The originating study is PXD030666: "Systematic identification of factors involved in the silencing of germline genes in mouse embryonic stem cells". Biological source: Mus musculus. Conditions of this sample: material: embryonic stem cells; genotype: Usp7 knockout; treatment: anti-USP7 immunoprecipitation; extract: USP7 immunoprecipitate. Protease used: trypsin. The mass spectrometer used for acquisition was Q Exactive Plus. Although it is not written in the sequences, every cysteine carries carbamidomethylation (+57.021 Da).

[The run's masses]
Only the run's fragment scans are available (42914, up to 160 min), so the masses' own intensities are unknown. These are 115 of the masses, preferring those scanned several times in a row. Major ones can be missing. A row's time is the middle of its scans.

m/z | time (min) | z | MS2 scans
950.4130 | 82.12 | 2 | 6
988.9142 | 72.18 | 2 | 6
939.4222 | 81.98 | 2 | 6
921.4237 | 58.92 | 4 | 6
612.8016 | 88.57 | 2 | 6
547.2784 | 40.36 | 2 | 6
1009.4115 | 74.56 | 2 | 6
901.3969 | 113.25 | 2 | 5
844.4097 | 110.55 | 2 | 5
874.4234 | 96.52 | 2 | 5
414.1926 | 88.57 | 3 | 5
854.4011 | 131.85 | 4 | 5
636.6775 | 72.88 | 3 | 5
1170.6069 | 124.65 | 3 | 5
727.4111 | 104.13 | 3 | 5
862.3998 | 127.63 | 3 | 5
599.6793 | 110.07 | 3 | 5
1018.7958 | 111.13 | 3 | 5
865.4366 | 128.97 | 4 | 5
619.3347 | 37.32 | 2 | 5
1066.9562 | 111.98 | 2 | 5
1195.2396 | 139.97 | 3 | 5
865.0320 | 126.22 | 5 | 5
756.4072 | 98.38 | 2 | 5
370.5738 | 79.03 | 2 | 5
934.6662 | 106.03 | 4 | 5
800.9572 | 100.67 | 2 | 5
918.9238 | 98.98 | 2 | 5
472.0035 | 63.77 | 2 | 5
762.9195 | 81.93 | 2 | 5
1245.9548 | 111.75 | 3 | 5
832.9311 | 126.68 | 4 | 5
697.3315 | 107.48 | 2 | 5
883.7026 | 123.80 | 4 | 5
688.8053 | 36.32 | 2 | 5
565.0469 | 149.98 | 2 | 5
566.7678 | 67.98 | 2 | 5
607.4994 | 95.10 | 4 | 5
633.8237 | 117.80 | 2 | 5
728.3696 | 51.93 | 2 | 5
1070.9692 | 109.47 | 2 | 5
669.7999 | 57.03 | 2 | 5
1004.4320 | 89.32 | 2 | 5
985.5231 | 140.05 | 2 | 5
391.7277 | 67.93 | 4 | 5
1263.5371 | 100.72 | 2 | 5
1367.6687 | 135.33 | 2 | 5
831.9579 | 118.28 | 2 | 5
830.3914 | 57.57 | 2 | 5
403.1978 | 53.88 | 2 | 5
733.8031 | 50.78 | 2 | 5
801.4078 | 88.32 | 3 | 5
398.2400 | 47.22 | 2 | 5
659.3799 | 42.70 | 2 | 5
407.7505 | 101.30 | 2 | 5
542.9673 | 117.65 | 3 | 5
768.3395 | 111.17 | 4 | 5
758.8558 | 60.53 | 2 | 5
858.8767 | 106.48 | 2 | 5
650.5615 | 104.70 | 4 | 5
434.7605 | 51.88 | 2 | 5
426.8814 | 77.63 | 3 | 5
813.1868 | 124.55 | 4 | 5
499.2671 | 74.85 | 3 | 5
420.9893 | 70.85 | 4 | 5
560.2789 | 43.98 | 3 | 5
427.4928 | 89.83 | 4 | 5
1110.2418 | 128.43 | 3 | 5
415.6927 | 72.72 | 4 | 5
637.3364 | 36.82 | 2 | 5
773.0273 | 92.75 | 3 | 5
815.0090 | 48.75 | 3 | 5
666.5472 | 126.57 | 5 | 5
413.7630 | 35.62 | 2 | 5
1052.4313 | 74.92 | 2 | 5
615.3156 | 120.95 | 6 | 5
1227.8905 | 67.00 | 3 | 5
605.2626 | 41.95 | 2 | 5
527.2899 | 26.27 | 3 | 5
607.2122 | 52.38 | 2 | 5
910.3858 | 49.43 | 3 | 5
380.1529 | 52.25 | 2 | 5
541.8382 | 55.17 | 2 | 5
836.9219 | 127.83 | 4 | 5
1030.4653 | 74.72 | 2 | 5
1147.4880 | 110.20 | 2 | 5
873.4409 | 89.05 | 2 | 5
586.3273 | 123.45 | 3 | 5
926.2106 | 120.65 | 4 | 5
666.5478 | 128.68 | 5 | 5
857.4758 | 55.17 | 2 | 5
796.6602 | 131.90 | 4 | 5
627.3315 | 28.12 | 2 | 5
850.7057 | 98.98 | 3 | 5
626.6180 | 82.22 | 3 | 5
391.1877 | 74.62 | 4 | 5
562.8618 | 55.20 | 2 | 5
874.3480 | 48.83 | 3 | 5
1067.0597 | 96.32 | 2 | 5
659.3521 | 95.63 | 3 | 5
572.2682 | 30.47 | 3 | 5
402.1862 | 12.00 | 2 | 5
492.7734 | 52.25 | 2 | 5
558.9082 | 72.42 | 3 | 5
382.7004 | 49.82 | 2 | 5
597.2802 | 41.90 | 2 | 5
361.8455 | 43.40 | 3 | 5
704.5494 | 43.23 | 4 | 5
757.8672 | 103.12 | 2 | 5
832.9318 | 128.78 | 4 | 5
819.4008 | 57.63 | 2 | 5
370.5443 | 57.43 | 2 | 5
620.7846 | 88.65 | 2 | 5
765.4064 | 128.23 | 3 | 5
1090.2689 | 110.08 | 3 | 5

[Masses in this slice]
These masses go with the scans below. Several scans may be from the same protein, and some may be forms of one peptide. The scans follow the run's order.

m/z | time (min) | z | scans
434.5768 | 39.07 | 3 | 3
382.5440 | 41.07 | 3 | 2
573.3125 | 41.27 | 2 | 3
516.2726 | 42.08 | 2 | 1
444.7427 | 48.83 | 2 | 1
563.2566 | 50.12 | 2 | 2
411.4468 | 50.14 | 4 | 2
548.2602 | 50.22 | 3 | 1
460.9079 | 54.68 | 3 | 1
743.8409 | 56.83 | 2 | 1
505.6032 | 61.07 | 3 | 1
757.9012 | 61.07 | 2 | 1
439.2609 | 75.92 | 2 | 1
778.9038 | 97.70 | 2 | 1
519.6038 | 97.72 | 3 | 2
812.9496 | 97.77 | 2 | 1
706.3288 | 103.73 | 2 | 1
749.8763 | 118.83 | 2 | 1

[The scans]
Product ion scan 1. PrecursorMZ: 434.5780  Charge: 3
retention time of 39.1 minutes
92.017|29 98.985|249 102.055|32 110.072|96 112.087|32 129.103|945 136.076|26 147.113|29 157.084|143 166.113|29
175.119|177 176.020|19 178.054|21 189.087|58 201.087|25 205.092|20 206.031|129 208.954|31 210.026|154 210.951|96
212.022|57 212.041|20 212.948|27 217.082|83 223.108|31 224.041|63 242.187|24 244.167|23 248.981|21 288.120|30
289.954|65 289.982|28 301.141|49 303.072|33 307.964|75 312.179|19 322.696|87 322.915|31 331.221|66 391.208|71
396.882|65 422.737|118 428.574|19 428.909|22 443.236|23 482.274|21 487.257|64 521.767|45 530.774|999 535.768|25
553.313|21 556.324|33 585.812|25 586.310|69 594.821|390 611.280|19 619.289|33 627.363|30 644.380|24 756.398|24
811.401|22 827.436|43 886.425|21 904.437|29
Possible identities:
1) IKSEAEALERR | secure, 99%
Source protein: Centriole and centriolar satellite protein OFD1 (Ofd1, Q80Z25)
Peak assignments: imm(E) 102.055 | imm(R-NH3) 112.087 | y2^2 166.113 | y1 175.119 | internal-SE-CO 189.087 | internal-EA 201.087 | internal-SE 217.082 | b2 242.187 | internal-SEA 288.120 | y5^2 322.696 | y2 331.221 | y10^3 396.882 | y7^2 422.737 | parent-H2O^3 428.574 | parent-H2O^3 13C 428.909 | y3-NH3 443.236 | y8^2 487.257 | y9-H2O^2 521.767 | y9^2 530.774 | y4-NH3 556.324 | y10-H2O^2 585.812 | y10-NH3^2 586.310 | y10^2 594.821 | y5-NH3 627.363 | y5 644.380 | y6-NH3 756.398 | y7-NH3 827.436

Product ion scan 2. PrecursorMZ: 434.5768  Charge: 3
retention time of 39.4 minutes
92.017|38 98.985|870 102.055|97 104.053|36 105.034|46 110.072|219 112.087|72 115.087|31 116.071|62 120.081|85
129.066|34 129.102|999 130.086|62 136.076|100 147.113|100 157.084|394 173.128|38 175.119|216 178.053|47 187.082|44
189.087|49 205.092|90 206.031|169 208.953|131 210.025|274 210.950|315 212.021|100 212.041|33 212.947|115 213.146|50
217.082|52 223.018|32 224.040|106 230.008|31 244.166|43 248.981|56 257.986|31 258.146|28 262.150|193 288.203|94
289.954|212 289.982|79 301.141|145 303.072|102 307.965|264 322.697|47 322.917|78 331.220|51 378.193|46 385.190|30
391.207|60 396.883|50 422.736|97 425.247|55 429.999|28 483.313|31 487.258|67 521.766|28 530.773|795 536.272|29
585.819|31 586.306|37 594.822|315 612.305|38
The same precursor as scan 1 and at about the same time. Shared peaks include that scan's y1, y2, y5^2, y7^2, y8^2, y9^2, y10^2 and y10^3.
Possible identities:
1) IKSEAEALERR | secure, 99%
Source protein: Centriole and centriolar satellite protein OFD1 (Ofd1, Q80Z25)
Peak assignments: imm(E) 102.055 | imm(R-NH3) 112.087 | y1 175.119 | y5^2 322.697 | y2 331.220 | y10^3 396.883 | y7^2 422.736 | y8^2 487.258 | y9-H2O^2 521.766 | y9^2 530.773 | y10-H2O^2 585.819 | y10-NH3^2 586.306 | y10^2 594.822

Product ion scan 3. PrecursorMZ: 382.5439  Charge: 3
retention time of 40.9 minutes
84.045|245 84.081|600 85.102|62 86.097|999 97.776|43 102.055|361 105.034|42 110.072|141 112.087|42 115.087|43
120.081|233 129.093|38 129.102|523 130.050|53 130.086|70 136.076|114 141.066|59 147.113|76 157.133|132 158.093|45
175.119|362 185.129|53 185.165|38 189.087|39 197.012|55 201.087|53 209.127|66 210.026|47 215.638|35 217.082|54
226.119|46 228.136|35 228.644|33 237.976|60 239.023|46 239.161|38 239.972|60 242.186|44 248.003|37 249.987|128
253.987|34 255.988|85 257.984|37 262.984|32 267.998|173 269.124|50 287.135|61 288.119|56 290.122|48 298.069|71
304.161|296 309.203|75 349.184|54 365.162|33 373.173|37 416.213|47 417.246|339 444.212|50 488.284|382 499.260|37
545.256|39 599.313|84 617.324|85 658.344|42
Against scan 1, the neutral mass is about 156.10 Da lighter. The peaks in common include that scan's b2 and y1. Moved by the same mass: scan 1's y5 to 488.284 (y4 here).
Possible identities:
1) IKSEAEALER | secure, 98%
Source protein: Centriole and centriolar satellite protein OFD1 (Ofd1, Q80Z25)
Peak assignments: imm(E-H2O) 84.045 | imm(K-NH3) 84.081 | imm(L/I) 86.097 | imm(E) 102.055 | imm(R-NH3) 112.087 | y1-NH3 158.093 | y1 175.119 | y3^2 209.127 | b2 242.186 | y2-NH3 287.135 | internal-SEA 288.119 | y2 304.161 | internal-KSEA 416.213 | y3 417.246 | y8-NH3^2 444.212 | y4 488.284 | y5-H2O 599.313 | y5 617.324 | b6 658.344

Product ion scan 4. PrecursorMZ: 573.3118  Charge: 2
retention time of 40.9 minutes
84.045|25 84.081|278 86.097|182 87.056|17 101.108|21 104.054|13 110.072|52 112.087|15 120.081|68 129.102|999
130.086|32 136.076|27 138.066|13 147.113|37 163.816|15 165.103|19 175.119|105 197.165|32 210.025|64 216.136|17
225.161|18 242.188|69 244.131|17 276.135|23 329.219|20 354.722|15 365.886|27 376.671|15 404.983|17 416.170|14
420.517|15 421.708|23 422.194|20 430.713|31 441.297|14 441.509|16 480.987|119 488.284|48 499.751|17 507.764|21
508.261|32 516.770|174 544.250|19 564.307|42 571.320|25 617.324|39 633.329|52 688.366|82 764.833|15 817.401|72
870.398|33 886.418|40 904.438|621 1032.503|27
Same neutral mass as scan 3, at another charge and at about the same time. Recurring here: scan 3's b2, y1, y4 and y5.
Possible identities:
1) IKSEAEALER | secure, 99%
Source protein: Centriole and centriolar satellite protein OFD1 (Ofd1, Q80Z25)
Peak assignments: imm(E-H2O) 84.045 | imm(K-NH3) 84.081 | imm(L/I) 86.097 | imm(K) 101.108 | imm(R-NH3) 112.087 | y1 175.119 | internal-KS 216.136 | b2-NH3 225.161 | b2 242.188 | b3 329.219 | y4 488.284 | y9-H2O^2 507.764 | y9-NH3^2 508.261 | y9^2 516.770 | parent-H2O^2 564.307 | y5 617.324 | y6 688.366 | y7 817.401 | y8 904.438

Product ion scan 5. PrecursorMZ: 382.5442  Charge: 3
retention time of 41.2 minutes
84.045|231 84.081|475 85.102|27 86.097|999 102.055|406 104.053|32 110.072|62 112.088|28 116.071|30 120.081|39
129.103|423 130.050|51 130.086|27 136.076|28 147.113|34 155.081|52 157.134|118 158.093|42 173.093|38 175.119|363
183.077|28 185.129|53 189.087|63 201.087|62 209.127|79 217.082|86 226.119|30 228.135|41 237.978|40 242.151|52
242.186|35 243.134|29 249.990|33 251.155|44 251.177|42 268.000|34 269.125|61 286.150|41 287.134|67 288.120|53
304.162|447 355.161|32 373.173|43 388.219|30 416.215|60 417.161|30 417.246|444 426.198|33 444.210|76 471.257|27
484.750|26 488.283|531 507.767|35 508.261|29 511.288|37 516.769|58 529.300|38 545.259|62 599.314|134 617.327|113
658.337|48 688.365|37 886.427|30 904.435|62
The same precursor as scan 3 and at about the same time. The peaks in common include scan 3's b2, b6, y1, y2, y3, y3^2, y4 and y5.
Possible identities:
1) IKSEAEALER | secure, 99%
Source protein: Centriole and centriolar satellite protein OFD1 (Ofd1, Q80Z25)
Peak assignments: imm(E-H2O) 84.045 | imm(K-NH3) 84.081 | imm(L/I) 86.097 | imm(E) 102.055 | imm(R-NH3) 112.088 | internal-AL-CO 157.134 | y1-NH3 158.093 | internal-EA-CO 173.093 | y1 175.119 | internal-EA-H2O 183.077 | internal-AL 185.129 | internal-SE-CO 189.087 | internal-EA 201.087 | y3^2 209.127 | internal-SE 217.082 | b2 242.186 | internal-LE 243.134 | y2-H2O 286.150 | y2-NH3 287.134 | internal-SEA 288.120 | y2 304.162 | internal-KSEA 416.215 | internal-SEAE 417.161 | y3 417.246 | y8-NH3^2 444.210 | y4-NH3 471.257 | y4 488.283 | y9-H2O^2 507.767 | y9-NH3^2 508.261 | b5-H2O 511.288 | y9^2 516.769 | b5 529.300 | y5-H2O 599.314 | y5 617.327 | b6 658.337 | y6 688.365 | y8-H2O 886.427 | y8 904.435

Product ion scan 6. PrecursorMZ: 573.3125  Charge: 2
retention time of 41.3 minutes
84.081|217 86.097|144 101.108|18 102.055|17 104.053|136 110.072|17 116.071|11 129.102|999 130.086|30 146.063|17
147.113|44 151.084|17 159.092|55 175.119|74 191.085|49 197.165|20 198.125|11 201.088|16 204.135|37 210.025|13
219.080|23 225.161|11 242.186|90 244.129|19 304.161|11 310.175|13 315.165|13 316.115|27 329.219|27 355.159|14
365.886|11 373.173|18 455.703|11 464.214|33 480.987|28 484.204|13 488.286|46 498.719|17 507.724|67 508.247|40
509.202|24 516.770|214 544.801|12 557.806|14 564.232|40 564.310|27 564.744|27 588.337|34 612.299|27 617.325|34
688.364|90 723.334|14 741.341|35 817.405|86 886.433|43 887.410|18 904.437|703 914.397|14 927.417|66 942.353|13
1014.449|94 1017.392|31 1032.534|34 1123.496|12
The same neutral mass as scan 5, in a different charge state and at about the same time. The peaks in common include that scan's b2, y1, y2, y4, y5, y6, y8 and y9^2.
Possible identities:
1) IKSEAEALER | secure, 99%
Source protein: Centriole and centriolar satellite protein OFD1 (Ofd1, Q80Z25)
Peak assignments: imm(K-NH3) 84.081 | imm(L/I) 86.097 | imm(K) 101.108 | imm(E) 102.055 | y1 175.119 | internal-EA 201.088 | b2-NH3 225.161 | b2 242.186 | y2 304.161 | b3 329.219 | y4 488.286 | y9^2 516.770 | parent-H2O^2 564.310 | y5 617.325 | y6 688.364 | y7 817.405 | y8-H2O 886.433 | y8-NH3 887.410 | y8 904.437 | y9 1032.534

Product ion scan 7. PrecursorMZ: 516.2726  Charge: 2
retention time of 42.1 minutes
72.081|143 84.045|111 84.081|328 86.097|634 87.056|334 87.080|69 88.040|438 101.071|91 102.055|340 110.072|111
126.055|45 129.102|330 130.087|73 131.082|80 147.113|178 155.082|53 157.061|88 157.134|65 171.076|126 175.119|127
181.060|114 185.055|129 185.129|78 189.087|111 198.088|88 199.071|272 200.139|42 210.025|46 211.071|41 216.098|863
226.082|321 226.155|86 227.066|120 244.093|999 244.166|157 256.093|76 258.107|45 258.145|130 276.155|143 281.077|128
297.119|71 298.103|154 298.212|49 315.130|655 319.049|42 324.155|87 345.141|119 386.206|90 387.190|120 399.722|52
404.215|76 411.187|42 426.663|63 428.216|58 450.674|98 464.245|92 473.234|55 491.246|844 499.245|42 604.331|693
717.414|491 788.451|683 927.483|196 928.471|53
Possible identities:
1) NEALISQEK | secure, 99%
Source protein: Centriole and centriolar satellite protein OFD1 (Ofd1, Q80Z25)
Peak assignments: imm(E-H2O) 84.045 | imm(K-NH3) 84.081 | imm(L/I) 86.097 | a1 87.056 | imm(Q) 101.071 | imm(E) 102.055 | y1-H2O 129.102 | y1-NH3 130.087 | y1 147.113 | internal-AL-CO 157.134 | internal-AL 185.129 | a2 216.098 | b2-H2O 226.082 | b2-NH3 227.066 | b2 244.093 | internal-QE 258.107 | y2-H2O 258.145 | y2 276.155 | b3-H2O 297.119 | b3-NH3 298.103 | internal-ALI 298.212 | b3 315.130 | internal-SQE 345.141 | y3-H2O 386.206 | y3-NH3 387.190 | y3 404.215 | b4-NH3 411.187 | b4 428.216 | y4-H2O 473.234 | y4 491.246 | y5 604.331 | y6 717.414 | y7 788.451

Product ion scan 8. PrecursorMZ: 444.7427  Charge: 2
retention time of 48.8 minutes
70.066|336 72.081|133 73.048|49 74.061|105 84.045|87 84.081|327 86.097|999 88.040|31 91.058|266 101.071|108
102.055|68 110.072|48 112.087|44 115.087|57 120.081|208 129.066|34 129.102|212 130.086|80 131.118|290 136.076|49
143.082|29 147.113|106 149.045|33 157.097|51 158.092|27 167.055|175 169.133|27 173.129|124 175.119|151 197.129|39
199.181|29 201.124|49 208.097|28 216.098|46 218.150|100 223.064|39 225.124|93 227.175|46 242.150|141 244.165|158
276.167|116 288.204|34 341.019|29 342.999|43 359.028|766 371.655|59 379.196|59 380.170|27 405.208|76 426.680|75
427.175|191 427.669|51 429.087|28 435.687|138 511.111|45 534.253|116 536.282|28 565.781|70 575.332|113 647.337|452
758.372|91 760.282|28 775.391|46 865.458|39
Possible identities:
1) LQLEETR | secure, 98%
Source protein: Centriole and centriolar satellite protein OFD1 (Ofd1, Q80Z25)
Peak assignments: imm(T) 74.061 | imm(E-H2O) 84.045 | imm(L/I) 86.097 | imm(Q) 101.071 | imm(E) 102.055 | imm(R-NH3) 112.087 | y1-NH3 158.092 | y1 175.119 | b2-NH3 225.124 | b2 242.150 | y2 276.167 | y6-H2O^2 379.196 | y3 405.208 | y4 534.253 | y5 647.337 | y6-NH3 758.372 | y6 775.391

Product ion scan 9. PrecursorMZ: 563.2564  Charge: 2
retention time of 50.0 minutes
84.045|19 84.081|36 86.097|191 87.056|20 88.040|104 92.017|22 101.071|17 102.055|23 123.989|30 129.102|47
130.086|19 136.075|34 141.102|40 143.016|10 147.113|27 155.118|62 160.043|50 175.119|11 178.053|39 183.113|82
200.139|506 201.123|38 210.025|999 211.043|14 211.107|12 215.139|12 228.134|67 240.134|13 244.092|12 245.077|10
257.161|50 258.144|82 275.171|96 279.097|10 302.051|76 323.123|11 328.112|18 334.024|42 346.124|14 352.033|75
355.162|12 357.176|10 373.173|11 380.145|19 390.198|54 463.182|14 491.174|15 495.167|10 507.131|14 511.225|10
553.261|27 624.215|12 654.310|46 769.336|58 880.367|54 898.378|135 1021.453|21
Possible identities:
1) NIEDTYDQK | secure, 99%
Source protein: Centriole and centriolar satellite protein OFD1 (Ofd1, Q80Z25)
Peak assignments: imm(E-H2O) 84.045 | imm(K-NH3) 84.081 | imm(L/I) 86.097 | a1 87.056 | imm(D) 88.040 | imm(Q) 101.071 | imm(E) 102.055 | y1-H2O 129.102 | y1-NH3 130.086 | imm(Y) 136.075 | y1 147.113 | a2 200.139 | b2-NH3 211.107 | b2 228.134 | internal-DQ 244.092 | internal-ED 245.077 | y2-H2O 257.161 | y2-NH3 258.144 | y2 275.171 | internal-YD 279.097 | internal-EDT-H2O 328.112 | internal-EDT 346.124 | b3 357.176 | y3-NH3 373.173 | internal-DTY 380.145 | y3 390.198 | y4 553.261 | y5 654.310 | y6 769.336 | y7-H2O 880.367 | y7 898.378

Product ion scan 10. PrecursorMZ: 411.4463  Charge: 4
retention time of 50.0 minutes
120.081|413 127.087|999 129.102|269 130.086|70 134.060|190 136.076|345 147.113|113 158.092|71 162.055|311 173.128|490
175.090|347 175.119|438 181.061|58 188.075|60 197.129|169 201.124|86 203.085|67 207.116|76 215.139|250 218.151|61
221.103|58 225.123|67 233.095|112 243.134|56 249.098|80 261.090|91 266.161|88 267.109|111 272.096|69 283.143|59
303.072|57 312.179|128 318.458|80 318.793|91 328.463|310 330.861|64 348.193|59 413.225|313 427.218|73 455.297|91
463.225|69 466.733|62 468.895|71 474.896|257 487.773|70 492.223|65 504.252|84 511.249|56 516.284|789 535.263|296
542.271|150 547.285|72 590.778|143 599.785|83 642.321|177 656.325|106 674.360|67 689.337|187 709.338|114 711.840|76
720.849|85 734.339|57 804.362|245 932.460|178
Possible identities:
1) AMELEHKDFETHR | secure, 99%
Source protein: Centriole and centriolar satellite protein OFD1 (Ofd1, Q80Z25)
Peak assignments: imm(F) 120.081 | y1-NH3 158.092 | a2 175.090 | y1 175.119 | b2 203.085 | y3^2 207.116 | y2 312.179 | y3 413.225 | y7^2 466.733 | y8^2 535.263 | y4 542.271 | y9-H2O^2 590.778 | y9^2 599.785 | y10^2 656.325 | y5 689.337 | y11-H2O^2 711.840 | y11^2 720.849 | y6 804.362 | y7 932.460

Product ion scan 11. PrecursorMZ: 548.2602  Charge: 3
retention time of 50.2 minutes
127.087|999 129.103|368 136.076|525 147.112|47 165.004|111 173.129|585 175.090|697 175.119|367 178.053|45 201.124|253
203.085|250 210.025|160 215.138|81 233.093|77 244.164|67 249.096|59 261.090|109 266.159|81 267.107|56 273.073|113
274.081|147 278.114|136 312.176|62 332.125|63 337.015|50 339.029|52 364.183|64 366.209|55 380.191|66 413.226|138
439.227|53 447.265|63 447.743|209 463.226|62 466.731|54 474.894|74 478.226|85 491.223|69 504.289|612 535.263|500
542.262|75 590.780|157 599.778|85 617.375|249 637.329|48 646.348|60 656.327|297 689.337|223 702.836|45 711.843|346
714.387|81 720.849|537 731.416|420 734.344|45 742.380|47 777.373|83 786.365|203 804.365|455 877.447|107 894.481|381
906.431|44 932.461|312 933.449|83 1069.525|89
Same neutral mass as scan 10, at another charge and at about the same time. Recurring here: scan 10's y5, y6, y7, y7^2, y8^2, y9^2, y10^2 and y11^2.
Possible identities:
1) AMELEHKDFETHR | secure, 99%
Source protein: Centriole and centriolar satellite protein OFD1 (Ofd1, Q80Z25)
Peak assignments: a2 175.090 | y1 175.119 | b2 203.085 | internal-EH-H2O 249.096 | internal-ME 261.090 | internal-HK 266.159 | internal-EH 267.107 | y2 312.176 | b3 332.125 | internal-LEH 380.191 | y3 413.226 | y7^2 466.731 | y8^2 535.263 | y4 542.262 | y9-H2O^2 590.780 | y9^2 599.778 | y10^2 656.327 | y5 689.337 | y11-H2O^2 711.843 | y11^2 720.849 | y12-H2O^2 777.373 | y12^2 786.365 | y6 804.365 | y7 932.461 | y8 1069.525
Probably mixed in: SLYNLGGSKR, charge 2, m/z 547.80; its peaks: b2 201.124 | y4 447.265 | b4 478.226 | y5 504.289 | y6 617.375 | y7 731.416 | y8 894.481

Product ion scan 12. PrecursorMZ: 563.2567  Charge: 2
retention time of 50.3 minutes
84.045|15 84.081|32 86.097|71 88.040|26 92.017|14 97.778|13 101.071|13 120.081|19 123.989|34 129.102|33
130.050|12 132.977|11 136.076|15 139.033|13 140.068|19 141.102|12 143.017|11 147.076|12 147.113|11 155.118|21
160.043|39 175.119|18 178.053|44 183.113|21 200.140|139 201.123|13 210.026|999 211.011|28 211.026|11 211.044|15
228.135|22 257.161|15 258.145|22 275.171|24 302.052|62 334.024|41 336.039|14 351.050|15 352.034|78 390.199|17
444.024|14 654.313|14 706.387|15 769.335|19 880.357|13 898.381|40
Same precursor as scan 9 and at about the same time. Shared peaks include scan 9's b2, y1, y2, y3, y5, y6 and y7.
Possible identities:
1) NIEDTYDQK | secure, 99%
Source protein: Centriole and centriolar satellite protein OFD1 (Ofd1, Q80Z25)
Peak assignments: imm(E-H2O) 84.045 | imm(K-NH3) 84.081 | imm(L/I) 86.097 | imm(D) 88.040 | imm(Q) 101.071 | y1-H2O 129.102 | imm(Y) 136.076 | y1 147.113 | a2 200.140 | b2 228.135 | y2-H2O 257.161 | y2-NH3 258.145 | y2 275.171 | y3 390.199 | y5 654.313 | y6 769.335 | y7 898.381

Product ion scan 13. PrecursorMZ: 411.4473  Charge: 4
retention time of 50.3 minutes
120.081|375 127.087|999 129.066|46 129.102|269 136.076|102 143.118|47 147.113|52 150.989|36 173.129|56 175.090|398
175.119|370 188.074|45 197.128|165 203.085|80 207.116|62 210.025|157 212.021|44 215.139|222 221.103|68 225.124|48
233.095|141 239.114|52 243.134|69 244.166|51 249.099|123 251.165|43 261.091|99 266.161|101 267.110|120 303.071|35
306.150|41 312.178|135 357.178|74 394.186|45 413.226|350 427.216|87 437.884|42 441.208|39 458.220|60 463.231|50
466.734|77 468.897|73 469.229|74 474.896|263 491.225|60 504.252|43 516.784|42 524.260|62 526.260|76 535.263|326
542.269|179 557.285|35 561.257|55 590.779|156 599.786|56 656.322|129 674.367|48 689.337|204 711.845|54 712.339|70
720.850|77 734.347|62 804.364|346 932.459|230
The same neutral mass as scan 11, in a different charge state and at about the same time. The peaks in common include scan 11's y5, y6, y7, y7^2, y8^2, y9^2, y10^2 and y11^2.
Possible identities:
1) AMELEHKDFETHR | secure, 99%
Source protein: Centriole and centriolar satellite protein OFD1 (Ofd1, Q80Z25)
Peak assignments: imm(F) 120.081 | a2 175.090 | y1 175.119 | b2 203.085 | y3^2 207.116 | internal-EL-CO 215.139 | internal-TH-H2O 221.103 | internal-EL-H2O 225.124 | internal-ME-CO 233.095 | internal-TH 239.114 | internal-EL 243.134 | internal-EH-H2O 249.099 | internal-ME 261.091 | internal-HK 266.161 | internal-EH 267.110 | y2 312.178 | y8^3 357.178 | y3 413.226 | y10^3 437.884 | y7-NH3^2 458.220 | y7^2 466.734 | y4-H2O 524.260 | y8-H2O^2 526.260 | y8^2 535.263 | y4 542.269 | y9-H2O^2 590.779 | y9^2 599.786 | y10^2 656.322 | y5 689.337 | y11-H2O^2 711.845 | y11-NH3^2 712.339 | y11^2 720.850 | y6 804.364 | y7 932.459

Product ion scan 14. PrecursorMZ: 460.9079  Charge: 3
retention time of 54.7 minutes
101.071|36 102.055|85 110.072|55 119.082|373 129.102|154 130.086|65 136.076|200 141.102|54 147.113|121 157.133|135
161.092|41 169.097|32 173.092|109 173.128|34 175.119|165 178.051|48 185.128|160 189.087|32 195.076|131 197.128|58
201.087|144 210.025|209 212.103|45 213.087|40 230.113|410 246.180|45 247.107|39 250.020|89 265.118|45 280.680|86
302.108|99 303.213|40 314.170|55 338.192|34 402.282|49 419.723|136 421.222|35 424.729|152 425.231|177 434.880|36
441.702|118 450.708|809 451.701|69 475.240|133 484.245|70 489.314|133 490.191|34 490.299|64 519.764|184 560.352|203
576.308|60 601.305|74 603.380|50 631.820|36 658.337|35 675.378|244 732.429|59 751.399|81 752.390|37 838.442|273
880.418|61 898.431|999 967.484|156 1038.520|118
Possible identities:
1) TQIAEYDASVKR | secure, 99%
Source protein: Centriole and centriolar satellite protein OFD1 (Ofd1, Q80Z25)
Peak assignments: imm(Q) 101.071 | imm(E) 102.055 | imm(Y) 136.076 | y1 175.119 | b2-H2O 212.103 | b2-NH3 213.087 | b2 230.113 | y5^2 280.680 | y2 303.213 | internal-IAE 314.170 | y6^2 338.192 | y3 402.282 | y7^2 419.723 | y8-H2O^2 475.240 | y8^2 484.245 | y4 489.314 | y9^2 519.764 | y5 560.352 | y10^2 576.308 | y11-NH3^2 631.820 | y6 675.378 | y7 838.442 | y8 967.484 | y9 1038.520

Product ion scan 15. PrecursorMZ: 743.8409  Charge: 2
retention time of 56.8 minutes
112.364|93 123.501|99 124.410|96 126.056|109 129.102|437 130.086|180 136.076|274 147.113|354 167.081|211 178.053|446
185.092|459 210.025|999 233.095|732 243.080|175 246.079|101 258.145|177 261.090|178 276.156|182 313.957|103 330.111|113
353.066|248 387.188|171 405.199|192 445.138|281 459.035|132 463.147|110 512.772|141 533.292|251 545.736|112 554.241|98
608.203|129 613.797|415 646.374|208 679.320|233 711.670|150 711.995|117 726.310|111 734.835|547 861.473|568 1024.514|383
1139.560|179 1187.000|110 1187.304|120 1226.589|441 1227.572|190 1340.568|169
Possible identities:
1) EMSDYSQLKEEK | secure, 99%
Source protein: Centriole and centriolar satellite protein OFD1 (Ofd1, Q80Z25)
Peak assignments: y1-H2O 129.102 | y1-NH3 130.086 | imm(Y) 136.076 | y1 147.113 | a2 233.095 | b2-H2O 243.080 | y2-H2O 258.145 | b2 261.090 | y2 276.156 | b3-H2O 330.111 | y3-H2O 387.188 | y3 405.199 | b4-H2O 445.138 | b4 463.147 | y8^2 512.772 | y4 533.292 | b5-H2O 608.203 | y10^2 613.797 | y5 646.374 | y11^2 679.320 | parent-H2O^2 734.835 | y7 861.473 | y8 1024.514 | y9 1139.560 | y10 1226.589 | b11 1340.568

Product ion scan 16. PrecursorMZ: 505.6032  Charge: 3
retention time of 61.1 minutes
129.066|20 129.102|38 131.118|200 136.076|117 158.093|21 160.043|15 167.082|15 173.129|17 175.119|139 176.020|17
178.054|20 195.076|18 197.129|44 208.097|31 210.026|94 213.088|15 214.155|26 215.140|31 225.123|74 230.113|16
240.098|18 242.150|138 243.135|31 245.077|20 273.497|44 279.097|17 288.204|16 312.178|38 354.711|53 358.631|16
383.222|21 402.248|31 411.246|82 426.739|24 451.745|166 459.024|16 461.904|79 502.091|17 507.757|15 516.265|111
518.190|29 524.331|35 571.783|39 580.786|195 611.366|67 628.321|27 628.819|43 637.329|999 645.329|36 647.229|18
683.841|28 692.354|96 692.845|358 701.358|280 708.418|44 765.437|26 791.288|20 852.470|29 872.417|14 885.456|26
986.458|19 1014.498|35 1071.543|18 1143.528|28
Possible identities:
1) LQLEETRNENLR | secure, 99%
Source protein: Centriole and centriolar satellite protein OFD1 (Ofd1, Q80Z25)
Peak assignments: y1-NH3 158.093 | y1 175.119 | a2 214.155 | internal-LE-CO 215.140 | b2-NH3 225.123 | b2 242.150 | internal-LE 243.135 | y2 288.204 | y3 402.248 | y7^2 451.745 | y8-NH3^2 507.757 | y8^2 516.265 | y9-H2O^2 571.783 | y9^2 580.786 | y10-H2O^2 628.321 | y10-NH3^2 628.819 | y10^2 637.329 | y5 645.329 | y11-H2O^2 692.354 | y11-NH3^2 692.845 | y11^2 701.358 | y7-NH3 885.456 | y8-NH3 1014.498

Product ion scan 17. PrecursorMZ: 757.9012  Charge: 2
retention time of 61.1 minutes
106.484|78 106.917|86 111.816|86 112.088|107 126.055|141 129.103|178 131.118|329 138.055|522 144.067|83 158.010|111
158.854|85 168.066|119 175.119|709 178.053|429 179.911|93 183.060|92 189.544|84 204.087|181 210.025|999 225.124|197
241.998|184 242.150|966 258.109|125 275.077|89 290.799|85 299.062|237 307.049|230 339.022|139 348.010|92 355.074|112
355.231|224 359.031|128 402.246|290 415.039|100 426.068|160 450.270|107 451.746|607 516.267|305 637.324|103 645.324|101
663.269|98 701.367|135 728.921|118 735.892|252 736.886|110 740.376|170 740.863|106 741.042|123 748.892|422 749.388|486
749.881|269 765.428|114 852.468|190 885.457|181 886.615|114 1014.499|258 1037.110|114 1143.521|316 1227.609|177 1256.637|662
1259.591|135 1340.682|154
Same neutral mass as scan 16, at another charge and at about the same time. The peaks in common include scan 16's b2, y1, y3, y5, y7^2, y8^2, y10^2 and y11^2.
Possible identities:
1) LQLEETRNENLR | secure, 99%
Source protein: Centriole and centriolar satellite protein OFD1 (Ofd1, Q80Z25)
Peak assignments: imm(R-NH3) 112.088 | y1 175.119 | b2-NH3 225.124 | b2 242.150 | b3 355.231 | y3 402.246 | y7^2 451.746 | y8^2 516.267 | y10^2 637.324 | y5 645.324 | y11^2 701.367 | parent-H2O^2 748.892 | parent-NH3^2 749.388 | b7-H2O 852.468 | y7-NH3 885.457 | y8-NH3 1014.499 | y9-NH3 1143.521 | b10 1227.609 | y10-NH3 1256.637 | b11 1340.682

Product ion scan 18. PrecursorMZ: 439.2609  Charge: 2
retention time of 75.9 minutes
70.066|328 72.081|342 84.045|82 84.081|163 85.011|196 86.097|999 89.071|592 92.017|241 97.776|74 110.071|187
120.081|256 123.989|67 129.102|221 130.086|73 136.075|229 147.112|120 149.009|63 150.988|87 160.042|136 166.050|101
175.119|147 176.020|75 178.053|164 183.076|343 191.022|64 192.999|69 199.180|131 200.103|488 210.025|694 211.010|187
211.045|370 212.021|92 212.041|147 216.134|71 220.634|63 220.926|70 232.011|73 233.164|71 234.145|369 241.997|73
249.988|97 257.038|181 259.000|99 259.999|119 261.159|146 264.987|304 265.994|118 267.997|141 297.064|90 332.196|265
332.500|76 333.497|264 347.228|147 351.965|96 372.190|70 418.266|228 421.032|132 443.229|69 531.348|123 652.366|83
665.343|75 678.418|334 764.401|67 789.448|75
Possible identities:
1) AQFLAISK | secure, 99%
Source protein: Centriole and centriolar satellite protein OFD1 (Ofd1, Q80Z25)
Peak assignments: imm(Q-NH3) 84.045 | imm(K-NH3) 84.081 | imm(L/I) 86.097 | imm(F) 120.081 | y1-H2O 129.102 | y1-NH3 130.086 | y1 147.112 | b2-NH3 183.076 | b2 200.103 | y2-H2O 216.134 | y2 234.145 | internal-FLA 332.196 | y3 347.228 | y4 418.266 | b4-NH3 443.229 | y5 531.348 | y6 678.418 | y7-NH3 789.448

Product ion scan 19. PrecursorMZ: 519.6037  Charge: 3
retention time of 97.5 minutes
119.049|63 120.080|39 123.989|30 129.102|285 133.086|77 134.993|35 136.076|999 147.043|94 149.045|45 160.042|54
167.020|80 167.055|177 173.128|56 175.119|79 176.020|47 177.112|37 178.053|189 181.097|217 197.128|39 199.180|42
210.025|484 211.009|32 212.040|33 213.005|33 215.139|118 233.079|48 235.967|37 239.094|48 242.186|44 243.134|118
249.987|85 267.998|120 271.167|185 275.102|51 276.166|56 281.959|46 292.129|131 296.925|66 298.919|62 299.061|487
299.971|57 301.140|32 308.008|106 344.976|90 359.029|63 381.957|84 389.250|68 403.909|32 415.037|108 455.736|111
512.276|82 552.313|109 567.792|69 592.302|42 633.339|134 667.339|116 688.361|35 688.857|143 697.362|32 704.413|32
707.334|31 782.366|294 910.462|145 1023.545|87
Possible identities:
1) YQLELKDDYITR | secure, 99%
Source protein: Centriole and centriolar satellite protein OFD1 (Ofd1, Q80Z25)
Peak assignments: imm(Y) 136.076 | y1 175.119 | b2-NH3 275.102 | y2 276.166 | b2 292.129 | y3 389.250 | y7^2 455.736 | y8^2 512.276 | y4 552.313 | y9-H2O^2 567.792 | y10^2 633.339 | y5 667.339 | y11-H2O^2 688.361 | y11-NH3^2 688.857 | y11^2 697.362 | y6 782.366 | y7 910.462 | y8 1023.545

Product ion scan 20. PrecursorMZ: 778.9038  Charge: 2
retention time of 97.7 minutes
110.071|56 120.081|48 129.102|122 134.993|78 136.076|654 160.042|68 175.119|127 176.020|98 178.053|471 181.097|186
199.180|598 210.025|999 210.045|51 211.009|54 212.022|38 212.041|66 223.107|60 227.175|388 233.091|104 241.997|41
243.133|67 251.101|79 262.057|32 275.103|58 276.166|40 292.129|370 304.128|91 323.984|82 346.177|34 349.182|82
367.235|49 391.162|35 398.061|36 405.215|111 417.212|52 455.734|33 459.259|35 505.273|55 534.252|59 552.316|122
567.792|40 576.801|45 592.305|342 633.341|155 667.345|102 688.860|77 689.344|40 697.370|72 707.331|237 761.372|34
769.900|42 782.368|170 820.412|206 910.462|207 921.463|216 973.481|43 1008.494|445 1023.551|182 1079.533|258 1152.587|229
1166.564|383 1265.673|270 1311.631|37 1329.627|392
Same neutral mass as scan 19, in a different charge state and at about the same time. Recurring here: scan 19's y4, y5, y6, y7, y7^2, y8, y10^2 and y11^2.
Possible identities:
1) YQLELKDDYITR | secure, 99%
Source protein: Centriole and centriolar satellite protein OFD1 (Ofd1, Q80Z25)
Peak assignments: imm(Y) 136.076 | y1 175.119 | b2-NH3 275.103 | y2 276.166 | b2 292.129 | b3 405.215 | y7^2 455.734 | b4 534.252 | y4 552.316 | y9-H2O^2 567.792 | y9^2 576.801 | y10^2 633.341 | y5 667.345 | y11-NH3^2 688.860 | y11^2 697.370 | parent-H2O^2 769.900 | y6 782.368 | y7 910.462 | y8 1023.551 | y9 1152.587 | y10 1265.673

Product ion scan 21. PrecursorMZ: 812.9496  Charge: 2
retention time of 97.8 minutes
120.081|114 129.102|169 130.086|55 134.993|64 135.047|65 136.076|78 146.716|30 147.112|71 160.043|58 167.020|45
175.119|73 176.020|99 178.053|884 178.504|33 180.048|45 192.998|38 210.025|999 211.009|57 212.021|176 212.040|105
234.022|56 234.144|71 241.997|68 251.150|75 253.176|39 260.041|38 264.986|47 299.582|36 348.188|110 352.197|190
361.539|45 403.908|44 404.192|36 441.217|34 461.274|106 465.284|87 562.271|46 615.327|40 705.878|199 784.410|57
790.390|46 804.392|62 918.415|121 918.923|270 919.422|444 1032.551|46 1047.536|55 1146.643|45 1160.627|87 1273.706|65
Possible identities:
1) TIHLQEELTVINSK | secure, 99%
Source protein: Centriole and centriolar satellite protein OFD1 (Ofd1, Q80Z25)
Peak assignments: y1-H2O 129.102 | y1-NH3 130.086 | y1 147.112 | y2 234.144 | y3 348.188 | b3 352.197 | y4 461.274 | b4 465.284 | y12^2 705.878 | y9 1032.551 | b9-H2O 1047.536 | y10 1160.627 | y11 1273.706

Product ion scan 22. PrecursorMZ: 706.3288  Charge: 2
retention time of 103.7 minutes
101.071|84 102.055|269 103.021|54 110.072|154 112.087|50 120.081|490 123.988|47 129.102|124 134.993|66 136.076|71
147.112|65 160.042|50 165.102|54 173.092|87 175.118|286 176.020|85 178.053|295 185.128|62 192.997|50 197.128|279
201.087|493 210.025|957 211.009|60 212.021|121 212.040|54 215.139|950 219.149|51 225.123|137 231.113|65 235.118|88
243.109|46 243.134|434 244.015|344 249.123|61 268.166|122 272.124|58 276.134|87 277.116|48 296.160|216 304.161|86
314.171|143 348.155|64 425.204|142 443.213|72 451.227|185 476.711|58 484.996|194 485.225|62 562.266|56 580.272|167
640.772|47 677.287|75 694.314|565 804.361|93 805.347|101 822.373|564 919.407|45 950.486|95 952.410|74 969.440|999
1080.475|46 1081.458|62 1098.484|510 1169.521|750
Possible identities:
1) ELAEFQNEFER | secure, 99%
Source protein: Centriole and centriolar satellite protein OFD1 (Ofd1, Q80Z25)
Peak assignments: imm(Q) 101.071 | a1 102.055 | imm(R-NH3) 112.087 | imm(F) 120.081 | internal-AE-CO 173.092 | y1 175.118 | internal-LA 185.128 | internal-AE 201.087 | a2 215.139 | b2-H2O 225.123 | internal-QN 243.109 | b2 243.134 | internal-EF-CO 249.123 | internal-FQ 276.134 | internal-EF 277.116 | b3-H2O 296.160 | y2 304.161 | b3 314.171 | internal-AEF 348.155 | b4-H2O 425.204 | b4 443.213 | y3 451.227 | y7-NH3^2 476.711 | y7^2 485.225 | y4-H2O 562.266 | y4 580.272 | y5-NH3 677.287 | y5 694.314 | y6-H2O 804.361 | y6-NH3 805.347 | y6 822.373 | y7-NH3 952.410 | y7 969.440 | y8-H2O 1080.475 | y8-NH3 1081.458 | y8 1098.484 | y9 1169.521

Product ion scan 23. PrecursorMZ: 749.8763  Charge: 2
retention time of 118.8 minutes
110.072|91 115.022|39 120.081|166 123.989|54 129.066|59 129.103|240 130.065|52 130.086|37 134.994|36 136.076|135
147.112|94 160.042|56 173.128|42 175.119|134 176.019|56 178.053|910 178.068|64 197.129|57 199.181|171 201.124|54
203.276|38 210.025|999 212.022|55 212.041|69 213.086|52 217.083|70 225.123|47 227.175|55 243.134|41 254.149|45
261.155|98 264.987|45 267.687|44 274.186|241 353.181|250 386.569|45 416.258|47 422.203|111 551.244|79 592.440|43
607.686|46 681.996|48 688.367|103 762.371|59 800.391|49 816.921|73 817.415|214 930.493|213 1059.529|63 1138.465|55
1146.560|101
Possible identities:
1) (pyro)-QLQSEIENSAQLR | secure, 99%
Source protein: Centriole and centriolar satellite protein OFD1 (Ofd1, Q80Z25)
Peak assignments: y1 175.119 | a2 197.129 | b2 225.123 | b3 353.181 | y3 416.258 | b4-H2O 422.203 | b5-H2O 551.244 | y6 688.367 | y7-NH3 800.391 | y7 817.415 | y8 930.493 | y9 1059.529 | y10 1146.560

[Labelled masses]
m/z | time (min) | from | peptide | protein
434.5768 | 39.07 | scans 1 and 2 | IKSEAEALERR | Ofd1
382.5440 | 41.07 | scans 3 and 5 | IKSEAEALER | Ofd1
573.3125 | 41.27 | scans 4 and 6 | IKSEAEALER | Ofd1
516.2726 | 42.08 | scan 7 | NEALISQEK | Ofd1
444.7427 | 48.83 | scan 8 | LQLEETR | Ofd1
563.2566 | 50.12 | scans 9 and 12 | NIEDTYDQK | Ofd1
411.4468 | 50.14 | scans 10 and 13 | AMELEHKDFETHR | Ofd1
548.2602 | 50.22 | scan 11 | AMELEHKDFETHR | Ofd1
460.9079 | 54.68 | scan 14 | TQIAEYDASVKR | Ofd1
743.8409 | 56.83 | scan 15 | EMSDYSQLKEEK | Ofd1
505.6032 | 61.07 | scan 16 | LQLEETRNENLR | Ofd1
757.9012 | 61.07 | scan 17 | LQLEETRNENLR | Ofd1
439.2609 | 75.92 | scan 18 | AQFLAISK | Ofd1
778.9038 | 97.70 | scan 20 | YQLELKDDYITR | Ofd1
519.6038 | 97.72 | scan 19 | YQLELKDDYITR | Ofd1
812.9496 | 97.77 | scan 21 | TIHLQEELTVINSK | Ofd1
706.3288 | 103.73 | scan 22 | ELAEFQNEFER | Ofd1
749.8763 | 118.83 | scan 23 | (pyro)-QLQSEIENSAQLR | Ofd1

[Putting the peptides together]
- Scans 1, 2, 3, 4, 5, 6, 7, 8, 9, 10, 11, 12, 13, 14, 15, 16, 17, 18, 19, 20, 21, 22 and 23: 14 peptides of Centriole and centriolar satellite protein OFD1 (Ofd1, Q80Z25). These scans cover residues 241-251, 257-265, 321-331, 337-345, 353-364, 379-392, 415-422, 433-444, 456-467, 492-504 and 510-534 of its 1017 residues.